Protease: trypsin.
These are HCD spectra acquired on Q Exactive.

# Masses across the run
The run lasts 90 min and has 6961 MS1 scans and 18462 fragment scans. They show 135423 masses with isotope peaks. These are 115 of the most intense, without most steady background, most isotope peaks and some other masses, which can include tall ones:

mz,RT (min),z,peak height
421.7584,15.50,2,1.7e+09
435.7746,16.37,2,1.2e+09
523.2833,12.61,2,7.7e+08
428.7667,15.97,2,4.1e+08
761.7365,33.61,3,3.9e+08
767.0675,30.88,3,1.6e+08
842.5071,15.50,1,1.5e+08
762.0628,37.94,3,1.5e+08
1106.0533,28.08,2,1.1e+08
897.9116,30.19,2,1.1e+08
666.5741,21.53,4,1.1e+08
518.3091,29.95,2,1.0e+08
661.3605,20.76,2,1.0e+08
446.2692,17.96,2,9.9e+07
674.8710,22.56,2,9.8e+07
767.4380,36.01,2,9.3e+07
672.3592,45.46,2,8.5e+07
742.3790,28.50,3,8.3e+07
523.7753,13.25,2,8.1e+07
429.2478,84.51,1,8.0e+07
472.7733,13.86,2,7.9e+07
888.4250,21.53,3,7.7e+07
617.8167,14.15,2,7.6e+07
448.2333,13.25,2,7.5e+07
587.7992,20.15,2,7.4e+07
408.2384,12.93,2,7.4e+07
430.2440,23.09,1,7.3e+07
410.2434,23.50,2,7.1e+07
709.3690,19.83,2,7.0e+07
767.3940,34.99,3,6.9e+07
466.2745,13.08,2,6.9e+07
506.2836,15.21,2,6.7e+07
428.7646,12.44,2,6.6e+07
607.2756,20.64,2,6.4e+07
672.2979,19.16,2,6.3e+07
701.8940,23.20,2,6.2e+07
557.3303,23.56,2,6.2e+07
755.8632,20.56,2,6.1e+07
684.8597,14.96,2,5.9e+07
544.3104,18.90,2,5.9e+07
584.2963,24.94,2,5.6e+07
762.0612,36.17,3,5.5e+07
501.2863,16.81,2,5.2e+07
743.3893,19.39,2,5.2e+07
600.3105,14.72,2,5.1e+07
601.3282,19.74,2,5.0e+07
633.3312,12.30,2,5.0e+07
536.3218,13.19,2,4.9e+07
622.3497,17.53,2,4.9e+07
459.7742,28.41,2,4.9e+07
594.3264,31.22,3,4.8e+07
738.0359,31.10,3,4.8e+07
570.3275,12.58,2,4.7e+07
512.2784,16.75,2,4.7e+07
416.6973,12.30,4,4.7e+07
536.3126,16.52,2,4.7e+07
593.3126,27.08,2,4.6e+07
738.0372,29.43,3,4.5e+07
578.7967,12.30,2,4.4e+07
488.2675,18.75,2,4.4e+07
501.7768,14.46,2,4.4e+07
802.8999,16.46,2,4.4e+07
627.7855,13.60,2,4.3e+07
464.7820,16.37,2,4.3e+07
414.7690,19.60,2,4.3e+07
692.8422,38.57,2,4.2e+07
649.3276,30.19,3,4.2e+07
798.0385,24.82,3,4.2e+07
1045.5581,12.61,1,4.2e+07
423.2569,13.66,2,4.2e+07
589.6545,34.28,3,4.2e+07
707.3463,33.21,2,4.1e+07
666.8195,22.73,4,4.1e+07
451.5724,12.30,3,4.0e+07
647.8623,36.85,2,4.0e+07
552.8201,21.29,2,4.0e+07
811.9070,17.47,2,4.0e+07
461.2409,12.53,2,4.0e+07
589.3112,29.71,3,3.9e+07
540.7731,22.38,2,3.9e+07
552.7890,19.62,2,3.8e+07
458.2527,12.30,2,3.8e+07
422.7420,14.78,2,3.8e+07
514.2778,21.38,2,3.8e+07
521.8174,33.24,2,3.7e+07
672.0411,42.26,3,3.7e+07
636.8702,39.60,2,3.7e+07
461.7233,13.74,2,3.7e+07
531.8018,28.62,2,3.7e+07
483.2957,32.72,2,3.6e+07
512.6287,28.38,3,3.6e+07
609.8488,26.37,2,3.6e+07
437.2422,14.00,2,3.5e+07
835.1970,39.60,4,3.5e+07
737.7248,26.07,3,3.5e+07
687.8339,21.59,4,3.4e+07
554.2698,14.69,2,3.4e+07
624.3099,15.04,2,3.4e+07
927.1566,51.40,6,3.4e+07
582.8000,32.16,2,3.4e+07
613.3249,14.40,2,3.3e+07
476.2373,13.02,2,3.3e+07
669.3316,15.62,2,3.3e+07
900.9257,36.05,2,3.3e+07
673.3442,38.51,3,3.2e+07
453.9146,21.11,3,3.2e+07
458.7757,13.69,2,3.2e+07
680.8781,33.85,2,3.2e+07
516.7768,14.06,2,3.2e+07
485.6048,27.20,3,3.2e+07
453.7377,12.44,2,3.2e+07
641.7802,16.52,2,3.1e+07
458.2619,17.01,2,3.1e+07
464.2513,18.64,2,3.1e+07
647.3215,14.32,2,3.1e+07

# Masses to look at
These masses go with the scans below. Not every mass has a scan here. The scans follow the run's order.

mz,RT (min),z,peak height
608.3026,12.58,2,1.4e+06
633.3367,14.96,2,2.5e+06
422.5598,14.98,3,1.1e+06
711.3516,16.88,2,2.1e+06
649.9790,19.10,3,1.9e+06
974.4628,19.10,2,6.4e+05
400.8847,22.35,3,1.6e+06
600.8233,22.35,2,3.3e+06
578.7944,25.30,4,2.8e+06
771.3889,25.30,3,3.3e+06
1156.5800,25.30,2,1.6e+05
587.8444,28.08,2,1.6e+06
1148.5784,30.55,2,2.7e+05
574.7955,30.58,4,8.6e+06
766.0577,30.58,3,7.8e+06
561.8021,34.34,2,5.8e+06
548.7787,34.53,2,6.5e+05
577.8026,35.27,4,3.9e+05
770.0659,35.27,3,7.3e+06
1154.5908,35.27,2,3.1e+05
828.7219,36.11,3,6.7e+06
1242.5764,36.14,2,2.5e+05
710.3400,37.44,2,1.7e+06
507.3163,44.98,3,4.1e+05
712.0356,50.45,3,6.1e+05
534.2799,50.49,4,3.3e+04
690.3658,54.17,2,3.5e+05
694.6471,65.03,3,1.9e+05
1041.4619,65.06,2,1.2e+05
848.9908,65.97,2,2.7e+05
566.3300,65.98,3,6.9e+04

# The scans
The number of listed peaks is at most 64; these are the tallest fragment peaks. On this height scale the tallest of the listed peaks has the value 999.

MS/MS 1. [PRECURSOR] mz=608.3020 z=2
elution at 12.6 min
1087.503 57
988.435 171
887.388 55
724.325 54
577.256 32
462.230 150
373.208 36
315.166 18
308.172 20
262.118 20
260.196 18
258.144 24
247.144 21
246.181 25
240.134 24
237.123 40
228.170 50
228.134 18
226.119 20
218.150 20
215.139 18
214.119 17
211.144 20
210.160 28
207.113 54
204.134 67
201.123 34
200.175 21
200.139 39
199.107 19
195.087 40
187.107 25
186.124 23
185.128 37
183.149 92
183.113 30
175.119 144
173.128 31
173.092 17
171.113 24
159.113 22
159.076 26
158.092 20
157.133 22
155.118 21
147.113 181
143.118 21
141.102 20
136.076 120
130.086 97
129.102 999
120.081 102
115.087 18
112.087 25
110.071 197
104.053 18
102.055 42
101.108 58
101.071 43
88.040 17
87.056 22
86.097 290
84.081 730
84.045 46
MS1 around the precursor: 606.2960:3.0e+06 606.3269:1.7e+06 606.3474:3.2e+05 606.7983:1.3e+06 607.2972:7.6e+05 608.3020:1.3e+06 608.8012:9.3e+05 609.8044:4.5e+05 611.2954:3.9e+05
Candidate peptides:
- KVTYFDGTER	90%
Fragment matches:
ion	m/z
Imm-E-H2O	84.045
Imm-K-NH3	84.081
Imm-D	88.040
a1	101.108
Imm-E	102.055
Imm-R-NH3	112.087
Imm-F	120.081
Imm-Y	136.076
y1-NH3	158.092
y1	175.119
a2	200.175
b2-H2O	210.160
b2-NH3	211.144
b2	228.170
y4	462.230
y5	577.256
y6	724.325
y7	887.388
y8	988.435
y9	1087.503

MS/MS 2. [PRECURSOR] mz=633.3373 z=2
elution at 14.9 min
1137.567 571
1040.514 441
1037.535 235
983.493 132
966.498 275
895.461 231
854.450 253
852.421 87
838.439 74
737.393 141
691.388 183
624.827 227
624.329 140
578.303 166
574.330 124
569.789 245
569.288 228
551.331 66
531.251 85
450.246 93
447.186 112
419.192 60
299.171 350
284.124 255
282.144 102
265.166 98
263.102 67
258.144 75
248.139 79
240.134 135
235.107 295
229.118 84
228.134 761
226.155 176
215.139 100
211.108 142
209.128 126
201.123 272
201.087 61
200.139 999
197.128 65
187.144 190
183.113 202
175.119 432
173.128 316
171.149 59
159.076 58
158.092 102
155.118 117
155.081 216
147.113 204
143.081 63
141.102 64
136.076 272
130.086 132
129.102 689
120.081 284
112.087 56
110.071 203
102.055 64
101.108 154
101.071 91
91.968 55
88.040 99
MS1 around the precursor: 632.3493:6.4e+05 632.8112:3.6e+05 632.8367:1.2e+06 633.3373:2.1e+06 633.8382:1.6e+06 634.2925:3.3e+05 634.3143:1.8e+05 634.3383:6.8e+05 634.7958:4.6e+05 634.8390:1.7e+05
Candidate peptides:
- KPGEYLQFQR	99%
Fragment matches:
ion	m/z
Imm-Q	101.071
a1	101.108
Imm-E	102.055
Imm-R-NH3	112.087
Imm-F	120.081
Imm-Y	136.076
y1-NH3	158.092
y1	175.119
b2-NH3	209.128
b2	226.155
b3-H2O	265.166
internal PGE	284.124
internal PGEY	447.186
y3	450.246
y9^2+	569.288
y9^2+ isotope	569.789
y4	578.303
p-H2O^2+	624.329
p-NH3^2+	624.827
y5	691.388
y6	854.450
y7	983.493
y8	1040.514
y9	1137.567

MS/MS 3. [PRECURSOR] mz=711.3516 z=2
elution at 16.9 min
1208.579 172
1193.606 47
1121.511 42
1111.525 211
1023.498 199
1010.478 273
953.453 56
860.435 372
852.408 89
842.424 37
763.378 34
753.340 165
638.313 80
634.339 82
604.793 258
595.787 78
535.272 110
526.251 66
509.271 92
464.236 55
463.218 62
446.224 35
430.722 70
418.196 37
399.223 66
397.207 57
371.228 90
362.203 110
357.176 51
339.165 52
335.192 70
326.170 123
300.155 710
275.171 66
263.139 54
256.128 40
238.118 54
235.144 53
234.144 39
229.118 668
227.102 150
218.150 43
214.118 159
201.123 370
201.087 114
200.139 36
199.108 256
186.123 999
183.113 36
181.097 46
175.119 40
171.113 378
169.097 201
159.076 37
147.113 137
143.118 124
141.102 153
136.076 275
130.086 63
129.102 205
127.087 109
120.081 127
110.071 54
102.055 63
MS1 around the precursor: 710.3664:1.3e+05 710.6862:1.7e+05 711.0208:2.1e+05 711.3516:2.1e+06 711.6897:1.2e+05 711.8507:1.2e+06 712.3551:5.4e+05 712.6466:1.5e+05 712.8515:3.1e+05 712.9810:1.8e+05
Candidate peptides:
- NVPTGTVDEFSGAK	99%
Fragment matches:
ion	m/z
Imm-E	102.055
Imm-F	120.081
y1-H2O	129.102
y1-NH3	130.086
y1	147.113
a2	186.123
y2-H2O	200.139
y2-NH3	201.123
b2	214.118
y2	218.150
internal PTG-H2O	238.118
internal PTG	256.128
y3	275.171
internal PTGT	357.176
y4	362.203
y8-NH3^2+	418.196
y5	509.271
y12-H2O^2+	595.787
y12^2+	604.793
y6	638.313
y7	753.340
y8	852.408
y9	953.453
y10	1010.478
y11	1111.525
y12	1208.579

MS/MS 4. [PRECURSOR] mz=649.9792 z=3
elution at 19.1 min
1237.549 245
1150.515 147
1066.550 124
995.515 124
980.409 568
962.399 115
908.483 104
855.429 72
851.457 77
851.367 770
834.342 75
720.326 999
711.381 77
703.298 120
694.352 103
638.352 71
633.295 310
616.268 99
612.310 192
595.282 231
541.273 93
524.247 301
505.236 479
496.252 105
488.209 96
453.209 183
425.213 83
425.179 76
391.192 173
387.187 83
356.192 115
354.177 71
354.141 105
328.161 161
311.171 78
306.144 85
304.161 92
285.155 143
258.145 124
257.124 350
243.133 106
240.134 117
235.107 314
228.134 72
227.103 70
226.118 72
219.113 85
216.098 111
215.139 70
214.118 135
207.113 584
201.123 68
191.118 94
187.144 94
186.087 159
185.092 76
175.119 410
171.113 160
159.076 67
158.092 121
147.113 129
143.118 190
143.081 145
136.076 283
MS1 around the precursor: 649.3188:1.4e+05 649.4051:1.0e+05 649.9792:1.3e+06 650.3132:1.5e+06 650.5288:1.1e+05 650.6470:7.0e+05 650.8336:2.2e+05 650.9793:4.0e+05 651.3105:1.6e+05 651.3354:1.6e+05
Candidate peptides:
- AANAGGVAVSGLEMSQNSER	99%
Fragment matches:
ion	m/z
b2	143.081
internal VA-CO	143.118
y1-NH3	158.092
internal VA	171.113
y1	175.119
internal AN	186.087
internal GGV	214.118
internal LE-CO	215.139
internal SQ	216.098
internal GVA	228.134
internal AVS-H2O	240.134
internal LE	243.133
b3	257.124
internal AVS	258.145
internal AGGV	285.155
y2	304.161
b4	328.161
internal SGLE	387.187
y3	391.192
b6-NH3	425.179
y4-NH3	488.209
y4	505.236
b7-NH3	524.247
b7	541.273
b8-NH3	595.282
b8	612.310
y5-NH3	616.268
y5	633.295
b9-NH3	694.352
y6-NH3	703.298
b9	711.381
y6	720.326
y7-NH3	834.342
y7	851.367
b11	855.429
y8-H2O	962.399
y8	980.409
y10	1150.515
y11	1237.549

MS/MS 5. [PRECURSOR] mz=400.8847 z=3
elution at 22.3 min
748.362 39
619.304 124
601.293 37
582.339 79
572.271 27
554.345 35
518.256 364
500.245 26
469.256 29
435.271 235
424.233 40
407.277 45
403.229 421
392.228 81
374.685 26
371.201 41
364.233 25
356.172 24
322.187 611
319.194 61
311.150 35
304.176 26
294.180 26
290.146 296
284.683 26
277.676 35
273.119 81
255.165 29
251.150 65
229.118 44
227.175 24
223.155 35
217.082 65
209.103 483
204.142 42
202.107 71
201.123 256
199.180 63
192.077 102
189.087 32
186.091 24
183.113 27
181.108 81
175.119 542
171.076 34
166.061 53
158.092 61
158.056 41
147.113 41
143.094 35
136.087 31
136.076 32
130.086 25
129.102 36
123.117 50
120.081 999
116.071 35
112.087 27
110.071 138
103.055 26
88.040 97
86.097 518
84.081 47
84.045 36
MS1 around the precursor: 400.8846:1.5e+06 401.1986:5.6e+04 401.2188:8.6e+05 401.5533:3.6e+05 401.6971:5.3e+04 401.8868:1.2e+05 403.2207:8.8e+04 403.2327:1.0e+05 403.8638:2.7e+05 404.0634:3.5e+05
Candidate peptides:
- AHLLFTDLDR	95%
Fragment matches:
ion	m/z
Imm-L/I	86.097
Imm-D	88.040
Imm-H	110.071
Imm-R-NH3	112.087
Imm-F	120.081
y1-NH3	158.092
y1	175.119
a2	181.108
internal TD-CO	189.087
internal LL-CO	199.180
internal DL-CO	201.123
b2	209.103
internal TD	217.082
internal HL-CO	223.155
internal LL	227.175
internal DL	229.118
internal HL	251.150
y2-NH3	273.119
y2	290.146
b3-H2O	304.176
b3	322.187
internal HLL	364.233
y6-H2O^2+	374.685
y3	403.229
a4	407.277
b4	435.271
y4-H2O	500.245
y4	518.256
a5	554.345
b5	582.339
y5-H2O	601.293
y5	619.304
y6-H2O	748.362

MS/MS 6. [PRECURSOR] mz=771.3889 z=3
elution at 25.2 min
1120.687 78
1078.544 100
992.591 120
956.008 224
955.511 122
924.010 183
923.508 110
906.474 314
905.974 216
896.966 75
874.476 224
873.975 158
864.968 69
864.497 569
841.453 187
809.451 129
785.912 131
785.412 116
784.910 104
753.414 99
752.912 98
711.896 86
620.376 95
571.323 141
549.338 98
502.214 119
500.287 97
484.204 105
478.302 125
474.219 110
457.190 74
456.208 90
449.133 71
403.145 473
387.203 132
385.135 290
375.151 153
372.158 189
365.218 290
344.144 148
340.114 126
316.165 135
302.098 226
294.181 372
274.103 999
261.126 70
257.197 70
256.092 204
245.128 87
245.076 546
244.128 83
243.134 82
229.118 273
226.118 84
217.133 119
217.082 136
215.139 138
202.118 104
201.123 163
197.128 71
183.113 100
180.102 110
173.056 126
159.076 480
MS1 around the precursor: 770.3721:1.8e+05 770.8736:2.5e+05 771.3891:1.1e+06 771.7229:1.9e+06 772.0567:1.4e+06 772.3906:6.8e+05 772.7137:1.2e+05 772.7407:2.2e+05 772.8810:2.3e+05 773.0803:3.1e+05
Candidate peptides:
- TGDEVELM(+15.99)ADDKKPFAALAFK	99%
Fragment matches:
ion	m/z
b2	159.076
internal GD	173.056
y3^2+	183.113
internal EV-CO	201.123
internal EL-CO	215.139
internal DE-CO	217.082
internal PF-CO	217.133
internal EV	229.118
internal EL	243.134
internal DK	244.128
internal DE	245.076
internal PF	245.128
b3-H2O	256.092
internal KK	257.197
internal LM(+15.99)	261.126
b3	274.103
y2	294.181
internal GDE	302.098
internal PFA	316.165
internal DEV	344.144
y3	365.218
a4	375.151
b4-H2O	385.135
internal PFAA	387.203
b4	403.145
internal M(+15.99)ADD	449.133
a5	474.219
y4	478.302
b5-H2O	484.204
internal PFAAL	500.287
b5	502.214
y5	549.338
internal PFAALA	571.323
y6	620.376
y14-CH4SO^2+	752.912
y14-CH4SO^2+ isotope	753.414
y14^2+	784.910
y14^2+ isotope	785.412
y14^2+ 2nd isotope	785.912
y15-CH4SO^2+	809.451
y15^2+	841.453
y8	864.497
y16-CH4SO^2+	873.975
y16-CH4SO^2+ isotope	874.476
y16-H2O^2+	896.966
y16^2+	905.974
y16^2+ isotope	906.474
y17-CH4SO^2+	923.508
y17-CH4SO^2+ isotope	924.010
y17^2+	955.511
y17^2+ isotope	956.008
y9	992.591
y10	1120.687

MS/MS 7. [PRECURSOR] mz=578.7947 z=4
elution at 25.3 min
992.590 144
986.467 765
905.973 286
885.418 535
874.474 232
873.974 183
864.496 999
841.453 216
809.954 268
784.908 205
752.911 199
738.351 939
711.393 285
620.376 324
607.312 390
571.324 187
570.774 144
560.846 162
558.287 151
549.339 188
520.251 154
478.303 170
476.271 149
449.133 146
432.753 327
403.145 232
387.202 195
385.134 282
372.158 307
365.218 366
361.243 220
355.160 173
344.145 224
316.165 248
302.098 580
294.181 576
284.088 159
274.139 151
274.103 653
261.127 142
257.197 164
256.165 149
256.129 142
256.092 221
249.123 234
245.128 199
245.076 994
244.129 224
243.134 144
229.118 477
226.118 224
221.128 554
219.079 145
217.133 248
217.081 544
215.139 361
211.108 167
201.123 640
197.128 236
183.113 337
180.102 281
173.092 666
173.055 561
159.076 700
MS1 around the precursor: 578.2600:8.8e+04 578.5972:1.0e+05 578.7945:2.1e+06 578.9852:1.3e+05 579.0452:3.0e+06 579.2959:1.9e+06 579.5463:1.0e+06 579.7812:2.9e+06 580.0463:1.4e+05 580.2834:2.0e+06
The same neutral mass as scan 6, in a different charge state and at about the same time. Recurring here: scan 6's y4, y5, y6, y8, y9, y14^2+, y15^2+ and y16^2+.
Candidate peptides:
- TGDEVELM(+15.99)ADDKKPFAALAFK	99%
Fragment matches:
ion	m/z
b2	159.076
y3^2+	183.113
b3-H2O	256.092
internal AAL	256.165
b3	274.103
internal GDE-H2O	284.088
y2	294.181
internal GDE	302.098
internal PFA	316.165
internal DEV	344.145
y3	365.218
b4-H2O	385.134
internal PFAA	387.202
b4	403.145
y8^2+	432.753
internal M(+15.99)ADD	449.133
y4	478.303
y5	549.339
y10^2+	560.846
internal PFAALA	571.324
y6	620.376
y13^2+	711.393
y14-CH4SO^2+	752.911
y14^2+	784.908
y15^2+	841.453
y8	864.496
y16-CH4SO^2+	873.974
y16-CH4SO^2+ isotope	874.474
y16^2+	905.973
y9	992.590

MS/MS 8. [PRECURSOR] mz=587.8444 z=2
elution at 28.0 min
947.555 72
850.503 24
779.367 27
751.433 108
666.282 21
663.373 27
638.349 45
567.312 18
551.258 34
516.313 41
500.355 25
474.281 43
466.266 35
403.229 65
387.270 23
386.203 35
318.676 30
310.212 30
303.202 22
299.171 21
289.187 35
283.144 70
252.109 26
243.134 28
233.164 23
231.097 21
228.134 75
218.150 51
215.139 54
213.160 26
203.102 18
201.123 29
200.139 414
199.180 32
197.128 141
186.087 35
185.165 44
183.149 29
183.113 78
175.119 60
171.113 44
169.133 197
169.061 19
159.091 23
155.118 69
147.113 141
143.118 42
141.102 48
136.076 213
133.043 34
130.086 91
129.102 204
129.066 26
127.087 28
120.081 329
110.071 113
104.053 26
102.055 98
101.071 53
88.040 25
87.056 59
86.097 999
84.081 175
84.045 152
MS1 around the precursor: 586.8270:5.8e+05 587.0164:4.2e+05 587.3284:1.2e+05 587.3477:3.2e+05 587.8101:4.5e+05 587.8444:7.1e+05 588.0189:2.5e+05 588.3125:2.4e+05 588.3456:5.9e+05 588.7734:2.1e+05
Candidate peptides:
- NIPVLTAYGVK	99%
Fragment matches:
ion	m/z
Imm-K-NH3	84.081
Imm-L/I	86.097
a1	87.056
y1-H2O	129.102
y1-NH3	130.086
Imm-Y	136.076
y1	147.113
internal PV-CO	169.133
internal VL-CO	185.165
internal PV	197.128
a2	200.139
internal VL	213.160
internal LT	215.139
b2	228.134
y3	303.202
internal IPV	310.212
y4	466.266
y9^2+	474.281
y6	638.349
y7	751.433
y8	850.503
y9	947.555

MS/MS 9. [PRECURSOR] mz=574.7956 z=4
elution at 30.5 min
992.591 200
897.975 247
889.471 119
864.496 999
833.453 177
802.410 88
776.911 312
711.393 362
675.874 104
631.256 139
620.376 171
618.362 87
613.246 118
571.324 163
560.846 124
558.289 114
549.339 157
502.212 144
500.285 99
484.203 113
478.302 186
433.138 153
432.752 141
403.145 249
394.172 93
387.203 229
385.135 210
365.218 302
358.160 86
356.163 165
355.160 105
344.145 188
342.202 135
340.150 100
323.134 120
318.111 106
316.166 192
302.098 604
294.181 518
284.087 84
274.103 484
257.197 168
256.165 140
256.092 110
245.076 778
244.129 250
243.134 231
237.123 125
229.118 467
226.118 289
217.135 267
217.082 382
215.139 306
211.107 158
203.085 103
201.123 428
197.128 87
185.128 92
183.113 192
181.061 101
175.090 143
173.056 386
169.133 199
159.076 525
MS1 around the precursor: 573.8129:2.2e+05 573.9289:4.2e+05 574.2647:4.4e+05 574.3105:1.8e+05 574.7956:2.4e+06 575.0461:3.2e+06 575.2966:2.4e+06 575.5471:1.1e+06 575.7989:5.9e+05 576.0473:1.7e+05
Relative to scan 6, this peptide measures about 15.99 Da lighter. Recurring here: scan 6's y2, y3, y3^2+, y4, y5, y6, y8 and y9. Shifted by that mass, divided by the ion's charge: that scan's y14^2+ to 776.911, y15^2+ to 833.453, y16^2+ to 897.975.
Candidate peptides:
- TGDEVELMADDKKPFAALAFK	99%
Fragment matches:
ion	m/z
b2	159.076
internal GD	173.056
internal MA-CO	175.090
y3^2+	183.113
internal AL	185.128
internal EV-CO	201.123
internal MA	203.085
internal EV-H2O	211.107
internal EL-CO	215.139
internal DE-CO	217.082
internal EV	229.118
internal EL	243.134
internal DK	244.129
internal DE	245.076
b3-H2O	256.092
internal AAL	256.165
internal KK	257.197
b3	274.103
internal GDE-H2O	284.087
y2	294.181
internal GDE	302.098
internal LMA	316.166
internal MAD	318.111
internal EVE-H2O	340.150
internal VEL	342.202
internal DEV	344.145
internal EVE	358.160
y3	365.218
b4-H2O	385.135
internal PFAA	387.203
b4	403.145
y8^2+	432.752
internal MADD	433.138
y4	478.302
b5-H2O	484.203
internal PFAAL	500.285
b5	502.212
y5	549.339
y10^2+	560.846
internal PFAALA	571.324
b6-H2O	613.246
y11^2+	618.362
y6	620.376
b6	631.256
y12^2+	675.874
y13^2+	711.393
y14^2+	776.911
y15^2+	833.453
y8	864.496
y16^2+	897.975
y9	992.591

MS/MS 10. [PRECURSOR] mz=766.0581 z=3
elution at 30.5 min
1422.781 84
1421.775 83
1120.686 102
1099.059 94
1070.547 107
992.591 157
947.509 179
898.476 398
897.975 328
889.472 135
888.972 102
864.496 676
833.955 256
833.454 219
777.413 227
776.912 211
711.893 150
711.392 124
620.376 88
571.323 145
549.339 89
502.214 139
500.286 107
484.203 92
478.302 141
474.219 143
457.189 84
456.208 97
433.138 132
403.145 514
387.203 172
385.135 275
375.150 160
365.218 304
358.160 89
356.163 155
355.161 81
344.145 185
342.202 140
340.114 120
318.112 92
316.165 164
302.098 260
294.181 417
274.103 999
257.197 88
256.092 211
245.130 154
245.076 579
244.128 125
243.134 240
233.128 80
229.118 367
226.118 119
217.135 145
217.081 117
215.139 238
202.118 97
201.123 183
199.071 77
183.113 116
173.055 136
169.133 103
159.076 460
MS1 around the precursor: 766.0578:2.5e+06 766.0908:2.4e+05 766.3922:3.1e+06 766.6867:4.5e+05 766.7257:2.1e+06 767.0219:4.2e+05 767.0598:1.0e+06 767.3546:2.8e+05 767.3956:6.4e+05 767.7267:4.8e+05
The same neutral mass as scan 9, at another charge and at about the same time. The peaks in common include scan 9's y5, y6, y8, y9, y13^2+, y14^2+, y15^2+ and y16^2+.
Candidate peptides:
- TGDEVELMADDKKPFAALAFK	99%
Fragment matches:
ion	m/z
b2	159.076
internal GD	173.055
y3^2+	183.113
internal EV-CO	201.123
internal EL-CO	215.139
internal DE-CO	217.081
internal LM-CO	217.135
internal EV	229.118
internal EL	243.134
internal DK	244.128
internal DE	245.076
internal LM	245.130
b3-H2O	256.092
internal KK	257.197
b3	274.103
y2	294.181
internal GDE	302.098
internal PFA	316.165
internal MAD	318.112
internal VEL	342.202
internal DEV	344.145
internal EVE	358.160
y3	365.218
a4	375.150
b4-H2O	385.135
internal PFAA	387.203
b4	403.145
internal MADD	433.138
a5	474.219
y4	478.302
b5-H2O	484.203
internal PFAAL	500.286
b5	502.214
y5	549.339
internal PFAALA	571.323
y6	620.376
y13^2+	711.392
y13^2+ isotope	711.893
y14^2+	776.912
y14^2+ isotope	777.413
y15^2+	833.454
y15^2+ isotope	833.955
y8	864.496
y16-H2O^2+	888.972
y16-H2O^2+ isotope	889.472
y16^2+	897.975
y16^2+ isotope	898.476
y17^2+	947.509
y9	992.591
y10	1120.686
y13	1421.775
y13 isotope	1422.781

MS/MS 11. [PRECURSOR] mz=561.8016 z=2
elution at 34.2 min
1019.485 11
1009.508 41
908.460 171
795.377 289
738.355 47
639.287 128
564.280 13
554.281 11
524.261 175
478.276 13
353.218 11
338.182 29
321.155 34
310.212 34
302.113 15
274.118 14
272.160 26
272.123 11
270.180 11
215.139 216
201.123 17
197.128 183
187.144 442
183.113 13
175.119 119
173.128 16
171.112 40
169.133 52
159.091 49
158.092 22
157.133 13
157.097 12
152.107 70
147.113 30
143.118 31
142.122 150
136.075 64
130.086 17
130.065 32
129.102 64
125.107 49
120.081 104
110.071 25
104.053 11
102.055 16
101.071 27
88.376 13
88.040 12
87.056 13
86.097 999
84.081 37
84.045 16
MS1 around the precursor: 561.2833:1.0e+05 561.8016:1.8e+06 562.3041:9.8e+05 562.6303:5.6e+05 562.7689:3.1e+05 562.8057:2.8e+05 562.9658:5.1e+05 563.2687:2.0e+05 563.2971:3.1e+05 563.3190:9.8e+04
Candidate peptides:
- LTLGVDWYR	99%
Fragment matches:
ion	m/z
Imm-L/I	86.097
Imm-D	88.040
internal GV-CO	129.102
Imm-Y	136.075
internal LG-CO	143.118
internal GV	157.097
y1-NH3	158.092
Imm-W	159.091
internal LG	171.112
y1	175.119
a2	187.144
b2-H2O	197.128
b2	215.139
internal LGV	270.180
internal GVD	272.123
internal TLG	272.160
internal DW-CO	274.118
internal DW	302.113
b3-H2O	310.212
y2-NH3	321.155
y2	338.182
y3	524.261
y4	639.287
y5	738.355
y6	795.377
y7	908.460
y8	1009.508

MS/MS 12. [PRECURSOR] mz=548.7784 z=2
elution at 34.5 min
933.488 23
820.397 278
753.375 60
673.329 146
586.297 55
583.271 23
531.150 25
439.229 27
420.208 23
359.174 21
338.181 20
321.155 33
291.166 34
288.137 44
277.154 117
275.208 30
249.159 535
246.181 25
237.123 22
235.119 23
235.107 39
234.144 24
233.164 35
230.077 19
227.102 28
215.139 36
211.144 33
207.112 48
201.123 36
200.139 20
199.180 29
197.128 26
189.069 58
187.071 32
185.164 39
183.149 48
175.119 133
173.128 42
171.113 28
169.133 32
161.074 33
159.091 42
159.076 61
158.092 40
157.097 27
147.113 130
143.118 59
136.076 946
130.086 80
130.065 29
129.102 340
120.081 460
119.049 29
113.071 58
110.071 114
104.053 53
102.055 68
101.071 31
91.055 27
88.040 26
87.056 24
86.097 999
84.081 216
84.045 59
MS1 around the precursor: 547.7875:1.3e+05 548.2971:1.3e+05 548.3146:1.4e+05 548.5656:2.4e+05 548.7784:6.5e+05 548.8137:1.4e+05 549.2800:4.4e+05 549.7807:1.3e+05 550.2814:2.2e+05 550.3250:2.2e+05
Candidate peptides:
- YLFSFTYR	99%
Fragment matches:
ion	m/z
Imm-L/I	86.097
Imm-F	120.081
Imm-Y	136.076
y1-NH3	158.092
y1	175.119
internal FS-CO	207.112
internal FS	235.107
a2	249.159
b2	277.154
y2-NH3	321.155
y2	338.181
y3	439.229
y4	586.297
y5	673.329
y6	820.397
y7	933.488

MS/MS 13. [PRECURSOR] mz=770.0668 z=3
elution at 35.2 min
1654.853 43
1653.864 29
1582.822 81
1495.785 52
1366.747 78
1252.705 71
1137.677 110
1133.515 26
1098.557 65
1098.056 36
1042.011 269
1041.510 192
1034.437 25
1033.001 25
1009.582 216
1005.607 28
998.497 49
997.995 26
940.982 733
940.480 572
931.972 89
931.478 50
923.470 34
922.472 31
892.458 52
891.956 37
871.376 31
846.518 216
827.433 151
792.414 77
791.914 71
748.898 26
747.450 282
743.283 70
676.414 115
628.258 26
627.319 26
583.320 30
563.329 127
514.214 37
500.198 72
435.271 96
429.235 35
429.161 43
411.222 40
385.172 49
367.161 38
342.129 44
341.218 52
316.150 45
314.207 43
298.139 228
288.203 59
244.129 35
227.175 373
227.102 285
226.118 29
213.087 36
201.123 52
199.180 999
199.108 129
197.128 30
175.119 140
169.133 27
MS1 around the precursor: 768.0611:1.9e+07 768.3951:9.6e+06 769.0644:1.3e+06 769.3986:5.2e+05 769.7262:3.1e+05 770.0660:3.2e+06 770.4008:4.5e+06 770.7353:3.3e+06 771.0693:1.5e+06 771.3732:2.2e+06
Candidate peptides:
- ILSDPEASENDKYVALQFLR	99%
Fragment matches:
ion	m/z
y1	175.119
internal PE-CO	199.108
a2	199.180
internal LS	201.123
internal DP	213.087
internal PE	227.102
b2	227.175
internal DK	244.129
y2	288.203
internal PEA	298.139
b3	314.207
internal LSD	316.150
internal DPE	342.129
internal PEAS	385.172
b4-H2O	411.222
internal SDPE	429.161
b4	429.235
y3	435.271
internal PEASE	514.214
y4	563.329
internal PEASEN	628.258
y5	676.414
y6	747.450
y13^2+	791.914
y13^2+ isotope	792.414
y14^2+	827.433
y7	846.518
y15^2+	891.956
y15^2+ isotope	892.458
y16-H2O^2+	931.478
y16-NH3^2+	931.972
y16^2+	940.480
y16^2+ isotope	940.982
y17^2+	997.995
y17^2+ isotope	998.497
y8	1009.582
y18-NH3^2+	1033.001
y18^2+	1041.510
y18^2+ isotope	1042.011
y19^2+	1098.056
y19^2+ isotope	1098.557
y9	1137.677
y10	1252.705
y11	1366.747
y12	1495.785
y13	1582.822
y14	1653.864
y14 isotope	1654.853

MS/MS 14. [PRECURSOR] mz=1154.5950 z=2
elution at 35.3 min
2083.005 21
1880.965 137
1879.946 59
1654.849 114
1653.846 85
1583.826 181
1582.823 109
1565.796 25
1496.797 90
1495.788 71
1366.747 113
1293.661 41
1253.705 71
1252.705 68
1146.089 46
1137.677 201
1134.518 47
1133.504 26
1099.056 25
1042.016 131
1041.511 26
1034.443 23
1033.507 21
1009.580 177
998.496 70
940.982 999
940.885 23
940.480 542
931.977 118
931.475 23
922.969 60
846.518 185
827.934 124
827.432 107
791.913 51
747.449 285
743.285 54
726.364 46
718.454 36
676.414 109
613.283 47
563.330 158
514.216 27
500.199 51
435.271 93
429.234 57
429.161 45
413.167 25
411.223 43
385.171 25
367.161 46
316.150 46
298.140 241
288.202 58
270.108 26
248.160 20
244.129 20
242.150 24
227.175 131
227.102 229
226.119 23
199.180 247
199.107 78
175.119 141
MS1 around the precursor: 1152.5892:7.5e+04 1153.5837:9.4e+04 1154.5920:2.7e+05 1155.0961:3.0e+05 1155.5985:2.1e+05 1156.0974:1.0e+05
The same neutral mass as scan 13, in a different charge state and at about the same time. The peaks in common include scan 13's y11, y12, y13, y13^2+, y14, y14^2+, y16^2+ and y18^2+.
Candidate peptides:
- ILSDPEASENDKYVALQFLR	99%
Fragment matches:
ion	m/z
y1	175.119
internal PE-CO	199.107
a2	199.180
internal PE	227.102
b2	227.175
internal LQ	242.150
internal DK	244.129
y2	288.202
internal PEA	298.140
internal LSD	316.150
internal PEAS	385.171
b4-H2O	411.223
internal DPEA	413.167
internal SDPE	429.161
b4	429.234
y3	435.271
internal PEASE	514.216
y4	563.330
y5	676.414
b7	726.364
y6	747.449
y13^2+	791.913
y14^2+	827.432
y14^2+ isotope	827.934
y7	846.518
y16-H2O^2+	931.475
y16^2+	940.480
y16^2+ isotope	940.982
y8	1009.580
y18^2+	1041.511
y9	1137.677
p-NH3^2+	1146.089
y10	1252.705
y10 isotope	1253.705
y11	1366.747
y12	1495.788
y12 isotope	1496.797
y13-NH3	1565.796
y13	1582.823
y13 isotope	1583.826
y14	1653.846
y14 isotope	1654.849
y16	1879.946

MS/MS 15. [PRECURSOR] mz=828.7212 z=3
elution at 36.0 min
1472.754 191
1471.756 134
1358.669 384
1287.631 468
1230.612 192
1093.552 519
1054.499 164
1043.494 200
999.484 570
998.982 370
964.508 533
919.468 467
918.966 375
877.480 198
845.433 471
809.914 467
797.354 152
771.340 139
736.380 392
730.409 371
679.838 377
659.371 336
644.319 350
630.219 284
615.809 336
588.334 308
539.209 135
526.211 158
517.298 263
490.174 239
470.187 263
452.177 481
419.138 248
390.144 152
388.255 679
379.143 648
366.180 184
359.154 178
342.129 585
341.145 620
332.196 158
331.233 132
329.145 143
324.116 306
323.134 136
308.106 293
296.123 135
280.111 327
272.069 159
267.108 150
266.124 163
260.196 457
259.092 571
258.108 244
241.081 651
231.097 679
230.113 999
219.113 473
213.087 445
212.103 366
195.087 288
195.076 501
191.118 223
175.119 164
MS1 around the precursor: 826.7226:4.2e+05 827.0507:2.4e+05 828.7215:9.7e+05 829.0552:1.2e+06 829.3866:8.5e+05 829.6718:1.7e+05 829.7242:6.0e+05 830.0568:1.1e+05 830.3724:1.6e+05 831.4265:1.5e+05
Candidate peptides:
- EETQC(+57.02)FAFLAGHESFAAAEGAIK	99%
Fragment matches:
ion	m/z
internal FA-CO	191.118
internal GH	195.087
internal TQ-H2O	212.103
internal FA	219.113
internal TQ	230.113
a2	231.097
b2-H2O	241.081
internal AEG	258.108
b2	259.092
y2	260.196
internal AGH	266.124
internal HE	267.108
internal C(+57.02)F-CO	280.111
internal C(+57.02)F	308.106
internal AAEG	329.145
y3	331.233
internal AFL	332.196
internal ETQ-H2O	341.145
b3-H2O	342.129
internal ETQ	359.154
internal FAF	366.180
internal C(+57.02)FA	379.143
y4	388.255
internal TQC(+57.02)	390.144
b4-H2O	470.187
y5	517.298
internal C(+57.02)FAF	526.211
y6	588.334
y12^2+	615.809
b5-H2O	630.219
y13^2+	644.319
y7	659.371
y14^2+	679.838
y8	730.409
y15^2+	736.380
y16^2+	809.914
y17^2+	845.433
y9	877.480
y18^2+	918.966
y18^2+ isotope	919.468
y10	964.508
y19^2+	998.982
y19^2+ isotope	999.484
y20-NH3^2+	1054.499
y11	1093.552
y12	1230.612
y13	1287.631
y14	1358.669
y15	1471.756
y15 isotope	1472.754

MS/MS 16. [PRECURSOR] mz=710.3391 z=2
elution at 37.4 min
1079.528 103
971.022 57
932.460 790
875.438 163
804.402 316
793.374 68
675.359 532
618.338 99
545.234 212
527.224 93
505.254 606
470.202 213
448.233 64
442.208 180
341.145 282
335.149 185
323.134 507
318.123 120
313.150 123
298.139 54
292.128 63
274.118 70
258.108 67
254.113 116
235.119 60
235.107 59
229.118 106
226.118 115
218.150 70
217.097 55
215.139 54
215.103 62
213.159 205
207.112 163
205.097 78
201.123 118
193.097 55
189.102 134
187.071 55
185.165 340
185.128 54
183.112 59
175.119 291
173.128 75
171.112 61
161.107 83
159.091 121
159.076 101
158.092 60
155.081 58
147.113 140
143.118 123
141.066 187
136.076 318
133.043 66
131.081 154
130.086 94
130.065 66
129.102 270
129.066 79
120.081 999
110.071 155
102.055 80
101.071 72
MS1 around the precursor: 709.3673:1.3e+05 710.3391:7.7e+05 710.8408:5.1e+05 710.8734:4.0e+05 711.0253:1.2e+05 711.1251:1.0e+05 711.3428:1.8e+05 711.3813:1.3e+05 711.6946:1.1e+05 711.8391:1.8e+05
Candidate peptides:
- GEPGFQGM(+15.99)PGIGEK	35%
- anything else	65%
Fragment matches:
ion	m/z
Imm-Q	101.071
Imm-E	102.055
Imm-F	120.081
y1-H2O	129.102
y1-NH3	130.086
y1	147.113
a2	159.076
b2	187.071
a4	313.150
b4-H2O	323.134
b4	341.145
b5-H2O	470.202
y8	804.402
y9	932.460
y10	1079.528

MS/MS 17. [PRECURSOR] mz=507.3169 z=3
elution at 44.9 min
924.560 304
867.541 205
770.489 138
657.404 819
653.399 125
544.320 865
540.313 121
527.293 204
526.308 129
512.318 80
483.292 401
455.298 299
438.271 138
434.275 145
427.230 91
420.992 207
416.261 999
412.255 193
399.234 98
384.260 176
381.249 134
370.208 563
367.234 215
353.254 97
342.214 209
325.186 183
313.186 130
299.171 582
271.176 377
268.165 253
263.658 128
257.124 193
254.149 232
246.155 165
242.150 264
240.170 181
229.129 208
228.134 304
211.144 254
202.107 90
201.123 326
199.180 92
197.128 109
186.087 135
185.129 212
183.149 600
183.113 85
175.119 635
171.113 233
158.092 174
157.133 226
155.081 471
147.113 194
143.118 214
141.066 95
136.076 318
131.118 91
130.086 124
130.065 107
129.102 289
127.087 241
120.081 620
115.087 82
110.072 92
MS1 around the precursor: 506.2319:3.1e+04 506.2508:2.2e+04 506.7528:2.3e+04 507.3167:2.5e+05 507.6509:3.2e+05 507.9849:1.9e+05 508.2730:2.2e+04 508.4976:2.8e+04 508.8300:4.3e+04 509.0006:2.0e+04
Candidate peptides: unassigned

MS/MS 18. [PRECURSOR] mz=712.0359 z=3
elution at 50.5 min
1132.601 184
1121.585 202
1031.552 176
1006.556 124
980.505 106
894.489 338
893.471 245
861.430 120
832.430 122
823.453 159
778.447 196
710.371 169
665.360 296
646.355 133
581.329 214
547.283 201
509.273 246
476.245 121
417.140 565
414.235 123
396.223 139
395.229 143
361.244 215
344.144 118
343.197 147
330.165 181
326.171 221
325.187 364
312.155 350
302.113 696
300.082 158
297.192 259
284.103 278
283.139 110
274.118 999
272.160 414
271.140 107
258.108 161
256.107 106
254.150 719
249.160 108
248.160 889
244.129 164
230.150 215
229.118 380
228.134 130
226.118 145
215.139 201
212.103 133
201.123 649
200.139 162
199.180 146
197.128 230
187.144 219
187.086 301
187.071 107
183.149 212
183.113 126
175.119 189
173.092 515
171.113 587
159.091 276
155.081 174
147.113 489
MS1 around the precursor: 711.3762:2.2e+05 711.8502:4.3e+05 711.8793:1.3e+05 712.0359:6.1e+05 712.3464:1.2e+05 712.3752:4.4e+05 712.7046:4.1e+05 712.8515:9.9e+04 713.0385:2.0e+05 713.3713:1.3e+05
Candidate peptides:
- GLTAATGMDALTHAIEGYITK	99%
Fragment matches:
ion	m/z
y1	147.113
b2	171.113
internal TAA-H2O	226.118
y2-H2O	230.150
internal TAA	244.129
y2	248.160
b3-H2O	254.150
b3	272.160
b4-H2O	325.187
b4	343.197
y3	361.244
b5-H2O	396.223
b5	414.235
y5	581.329
y6	710.371
y7	823.453
y8	894.489
y9	1031.552
y10	1132.601

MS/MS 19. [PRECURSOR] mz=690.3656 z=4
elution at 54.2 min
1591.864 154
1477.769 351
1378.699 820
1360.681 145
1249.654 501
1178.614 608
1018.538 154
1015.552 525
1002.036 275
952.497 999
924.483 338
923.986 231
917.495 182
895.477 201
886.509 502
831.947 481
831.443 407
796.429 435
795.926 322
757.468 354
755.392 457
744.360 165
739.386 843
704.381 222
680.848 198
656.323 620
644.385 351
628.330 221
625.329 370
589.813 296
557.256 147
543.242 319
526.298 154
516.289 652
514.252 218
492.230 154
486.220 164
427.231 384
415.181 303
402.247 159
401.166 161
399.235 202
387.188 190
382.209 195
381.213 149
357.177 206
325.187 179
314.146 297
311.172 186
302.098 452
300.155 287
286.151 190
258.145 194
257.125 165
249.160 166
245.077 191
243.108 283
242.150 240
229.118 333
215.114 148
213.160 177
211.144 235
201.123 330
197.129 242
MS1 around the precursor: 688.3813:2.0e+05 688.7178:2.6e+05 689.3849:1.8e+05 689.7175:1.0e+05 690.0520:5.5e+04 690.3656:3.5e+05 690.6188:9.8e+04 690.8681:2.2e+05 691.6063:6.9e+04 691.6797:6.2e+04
Candidate peptides:
- AAVDEGIVVGGGAALVEAYEELKNQVR as its M+1 isotope	99%
Fragment matches:
ion	m/z
internal VE-CO	201.123
internal IV	213.160
internal NQ-CO	215.114
internal VE	229.118
b3	242.150
internal NQ	243.108
internal DE	245.077
internal GGAA	257.125
internal EGI	300.155
internal DEG	302.098
b4	357.177
internal VDEG	401.166
y3	402.247
internal AVDE	415.181
b5	486.220
y4	516.289
b6	543.242
y9^2+	589.813
y10^2+	625.329
a7	628.330
y5	644.385
b7	656.323
y11-H2O^2+	680.848
y12^2+	739.386
b8	755.392
y6	757.468
y13^2+	795.926
y13^2+ isotope	796.429
y14^2+	831.443
y14^2+ isotope	831.947
y7	886.509
y16^2+	895.477
y17^2+	923.986
y17^2+ isotope	924.483
y18^2+	952.497
y19^2+	1002.036
y8	1015.552
y9	1178.614
y10	1249.654
y11-H2O	1360.681
y11	1378.699
y12	1477.769

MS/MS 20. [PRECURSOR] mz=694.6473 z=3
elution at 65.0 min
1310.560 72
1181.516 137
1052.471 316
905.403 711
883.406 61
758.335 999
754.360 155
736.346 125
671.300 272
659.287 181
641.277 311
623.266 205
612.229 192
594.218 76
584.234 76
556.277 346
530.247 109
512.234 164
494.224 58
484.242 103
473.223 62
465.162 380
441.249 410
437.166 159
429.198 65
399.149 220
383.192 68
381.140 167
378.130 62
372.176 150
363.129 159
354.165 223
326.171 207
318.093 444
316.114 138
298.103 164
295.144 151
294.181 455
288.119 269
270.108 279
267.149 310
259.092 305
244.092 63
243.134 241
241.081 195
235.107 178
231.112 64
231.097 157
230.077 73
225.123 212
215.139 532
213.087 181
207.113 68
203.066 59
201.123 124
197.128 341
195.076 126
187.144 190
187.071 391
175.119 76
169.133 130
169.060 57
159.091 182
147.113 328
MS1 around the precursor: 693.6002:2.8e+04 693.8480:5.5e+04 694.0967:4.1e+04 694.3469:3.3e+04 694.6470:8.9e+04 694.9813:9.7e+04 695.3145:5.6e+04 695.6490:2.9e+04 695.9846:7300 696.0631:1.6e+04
Candidate peptides:
- ELEGETIEEFFSDDFFK	98%
Fragment matches:
ion	m/z
y1	147.113
internal EG-H2O	169.060
internal EG	187.071
internal SD	203.066
internal FS-CO	207.113
internal ET-H2O	213.087
a2	215.139
b2-H2O	225.123
internal ET	231.097
internal FS	235.107
internal EE-H2O	241.081
b2	243.134
internal EE	259.092
internal FF-CO	267.149
internal GET-H2O	270.108
internal GET	288.119
y2	294.181
internal FF	295.144
internal EGE-H2O	298.103
internal EGE	316.114
internal SDD	318.093
b3-H2O	354.165
b3	372.176
internal DDF	378.130
b4	429.198
y3	441.249
internal FSDD	465.162
internal ETIE	473.223
y4	556.277
b6-H2O	641.277
b6	659.287
y5	671.300
b7-H2O	754.360
y6	758.335
b8-H2O	883.406
y7	905.403
y8	1052.471
y9	1181.516
y10	1310.560

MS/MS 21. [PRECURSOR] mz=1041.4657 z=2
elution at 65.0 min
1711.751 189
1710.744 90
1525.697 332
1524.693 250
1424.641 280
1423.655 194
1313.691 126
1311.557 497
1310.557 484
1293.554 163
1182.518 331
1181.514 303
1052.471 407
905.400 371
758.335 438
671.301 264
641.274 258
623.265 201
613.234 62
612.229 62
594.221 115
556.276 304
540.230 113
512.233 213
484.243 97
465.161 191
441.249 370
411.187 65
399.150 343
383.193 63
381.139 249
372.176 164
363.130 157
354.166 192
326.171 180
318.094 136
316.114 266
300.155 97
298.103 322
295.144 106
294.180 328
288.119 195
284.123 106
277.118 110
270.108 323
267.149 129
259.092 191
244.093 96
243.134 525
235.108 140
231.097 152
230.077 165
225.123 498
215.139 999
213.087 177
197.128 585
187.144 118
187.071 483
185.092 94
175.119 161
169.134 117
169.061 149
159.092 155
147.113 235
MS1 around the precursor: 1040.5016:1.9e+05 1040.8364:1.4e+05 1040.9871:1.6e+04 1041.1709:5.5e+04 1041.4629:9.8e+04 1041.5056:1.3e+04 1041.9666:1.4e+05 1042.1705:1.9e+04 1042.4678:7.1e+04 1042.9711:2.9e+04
Same neutral mass as scan 20, in a different charge state and at about the same time. Recurring here: that scan's y3, y4, y5, y6, y7, y8, y9 and y10.
Candidate peptides:
- ELEGETIEEFFSDDFFK	99%
Fragment matches:
ion	m/z
y1	147.113
internal EG-H2O	169.061
internal EG	187.071
internal ET-H2O	213.087
a2	215.139
b2-H2O	225.123
internal ET	231.097
internal FS	235.108
b2	243.134
internal EE	259.092
internal FF-CO	267.149
internal GET-H2O	270.108
internal EF	277.118
internal GET	288.119
y2	294.180
internal FF	295.144
internal EGE-H2O	298.103
internal LEG	300.155
internal EGE	316.114
internal SDD	318.094
b3-H2O	354.166
b3	372.176
b4-H2O	411.187
y3	441.249
internal FSDD	465.161
b5-H2O	540.230
y4	556.276
b6-H2O	641.274
y5	671.301
y6	758.335
y7	905.400
y8	1052.471
y9	1181.514
y9 isotope	1182.518
y10	1310.557
y10 isotope	1311.557
y12	1524.693
y12 isotope	1525.697
y14	1710.744

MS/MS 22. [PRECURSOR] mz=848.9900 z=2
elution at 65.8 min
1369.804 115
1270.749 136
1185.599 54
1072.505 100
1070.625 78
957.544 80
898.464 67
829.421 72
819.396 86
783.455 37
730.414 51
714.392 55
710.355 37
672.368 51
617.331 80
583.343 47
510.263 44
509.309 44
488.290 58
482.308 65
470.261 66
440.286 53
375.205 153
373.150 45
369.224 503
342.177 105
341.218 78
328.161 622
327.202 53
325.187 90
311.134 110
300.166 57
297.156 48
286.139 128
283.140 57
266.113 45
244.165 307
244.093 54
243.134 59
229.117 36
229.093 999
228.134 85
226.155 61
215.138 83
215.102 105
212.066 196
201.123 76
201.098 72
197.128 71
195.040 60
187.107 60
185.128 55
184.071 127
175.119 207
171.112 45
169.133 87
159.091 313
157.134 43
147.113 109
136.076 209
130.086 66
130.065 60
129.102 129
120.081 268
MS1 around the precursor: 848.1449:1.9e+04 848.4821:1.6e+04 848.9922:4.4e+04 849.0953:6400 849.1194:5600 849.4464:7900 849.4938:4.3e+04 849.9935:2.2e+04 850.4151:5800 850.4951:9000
Candidate peptides:
- NNVVSLINLLELMPK	99%
Fragment matches:
ion	m/z
y1-H2O	129.102
y1-NH3	130.086
y1	147.113
internal VS	187.107
a2	201.098
internal SL	201.123
b2-NH3	212.066
internal LE-CO	215.138
y2-H2O	226.155
internal IN	228.134
b2	229.093
internal LE	243.134
y2	244.165
a3	300.166
b3-NH3	311.134
b3	328.161
internal LIN	341.218
y3	375.205
internal NLLE	470.261
y4	488.290
y5	617.331
y6	730.414
y14-NH3^2+	783.455
y8	957.544
y9	1070.625
y11	1270.749
y12	1369.804

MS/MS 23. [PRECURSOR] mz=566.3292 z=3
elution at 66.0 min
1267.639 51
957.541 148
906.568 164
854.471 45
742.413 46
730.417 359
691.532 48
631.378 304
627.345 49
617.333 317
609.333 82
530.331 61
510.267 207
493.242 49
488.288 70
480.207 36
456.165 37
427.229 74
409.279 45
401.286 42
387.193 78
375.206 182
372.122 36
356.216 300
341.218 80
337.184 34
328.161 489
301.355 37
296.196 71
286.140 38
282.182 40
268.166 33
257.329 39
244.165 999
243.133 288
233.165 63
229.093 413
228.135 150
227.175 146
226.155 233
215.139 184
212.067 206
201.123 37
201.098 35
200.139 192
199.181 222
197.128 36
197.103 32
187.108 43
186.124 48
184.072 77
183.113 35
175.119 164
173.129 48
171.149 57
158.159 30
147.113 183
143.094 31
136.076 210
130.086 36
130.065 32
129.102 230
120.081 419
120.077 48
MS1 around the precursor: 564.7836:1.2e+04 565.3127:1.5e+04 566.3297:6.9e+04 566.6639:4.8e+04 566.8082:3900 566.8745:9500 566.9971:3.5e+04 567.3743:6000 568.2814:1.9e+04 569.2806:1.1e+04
The same neutral mass as scan 22, at another charge and at about the same time. Recurring here: scan 22's b3, y1, y2, y3, y4, y5, y6 and y8.
Candidate peptides:
- NNVVSLINLLELMPK	99%
Fragment matches:
ion	m/z
y1-H2O	129.102
y1-NH3	130.086
y1	147.113
internal SL-CO	173.129
internal SL-H2O	183.113
internal VS	187.108
internal LI-CO	199.181
internal IN-CO	200.139
a2	201.098
internal SL	201.123
b2-NH3	212.067
internal LE-CO	215.139
y2-H2O	226.155
internal LI	227.175
internal IN	228.135
b2	229.093
internal LE	243.133
y2	244.165
b3	328.161
internal LIN	341.218
internal LLE	356.216
y3	375.206
b4	427.229
y4	488.288
b6-H2O	609.333
y5	617.333
b6	627.345
y6	730.417
b8	854.471
y8	957.541

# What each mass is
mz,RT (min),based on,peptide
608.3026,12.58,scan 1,KVTYFDGTER
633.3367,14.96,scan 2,KPGEYLQFQR
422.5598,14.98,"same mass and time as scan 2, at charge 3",KPGEYLQFQR
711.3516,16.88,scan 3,NVPTGTVDEFSGAK
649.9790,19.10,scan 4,AANAGGVAVSGLEMSQNSER
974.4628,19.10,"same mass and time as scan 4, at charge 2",AANAGGVAVSGLEMSQNSER
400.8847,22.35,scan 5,AHLLFTDLDR
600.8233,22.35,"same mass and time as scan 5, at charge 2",AHLLFTDLDR
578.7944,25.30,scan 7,TGDEVELM(+15.99)ADDKKPFAALAFK
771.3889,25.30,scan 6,TGDEVELM(+15.99)ADDKKPFAALAFK
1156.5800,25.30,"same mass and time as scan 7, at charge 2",TGDEVELM(+15.99)ADDKKPFAALAFK
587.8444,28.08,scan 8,NIPVLTAYGVK
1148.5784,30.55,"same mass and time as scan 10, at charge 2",TGDEVELMADDKKPFAALAFK
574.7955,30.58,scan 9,TGDEVELMADDKKPFAALAFK
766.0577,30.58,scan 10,TGDEVELMADDKKPFAALAFK
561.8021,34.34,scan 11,LTLGVDWYR
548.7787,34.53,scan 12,YLFSFTYR
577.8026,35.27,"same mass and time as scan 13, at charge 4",ILSDPEASENDKYVALQFLR
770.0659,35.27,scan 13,ILSDPEASENDKYVALQFLR
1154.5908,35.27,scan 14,ILSDPEASENDKYVALQFLR
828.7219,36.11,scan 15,EETQC(+57.02)FAFLAGHESFAAAEGAIK
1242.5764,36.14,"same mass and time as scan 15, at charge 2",EETQC(+57.02)FAFLAGHESFAAAEGAIK
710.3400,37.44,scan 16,GEPGFQGM(+15.99)PGIGEK (only a guess)
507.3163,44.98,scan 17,unassigned
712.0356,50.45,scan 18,GLTAATGMDALTHAIEGYITK
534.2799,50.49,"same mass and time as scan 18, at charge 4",GLTAATGMDALTHAIEGYITK
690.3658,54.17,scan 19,AAVDEGIVVGGGAALVEAYEELKNQVR as its M+1 isotope
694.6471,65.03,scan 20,ELEGETIEEFFSDDFFK
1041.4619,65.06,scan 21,ELEGETIEEFFSDDFFK
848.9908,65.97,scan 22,NNVVSLINLLELMPK
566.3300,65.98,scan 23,NNVVSLINLLELMPK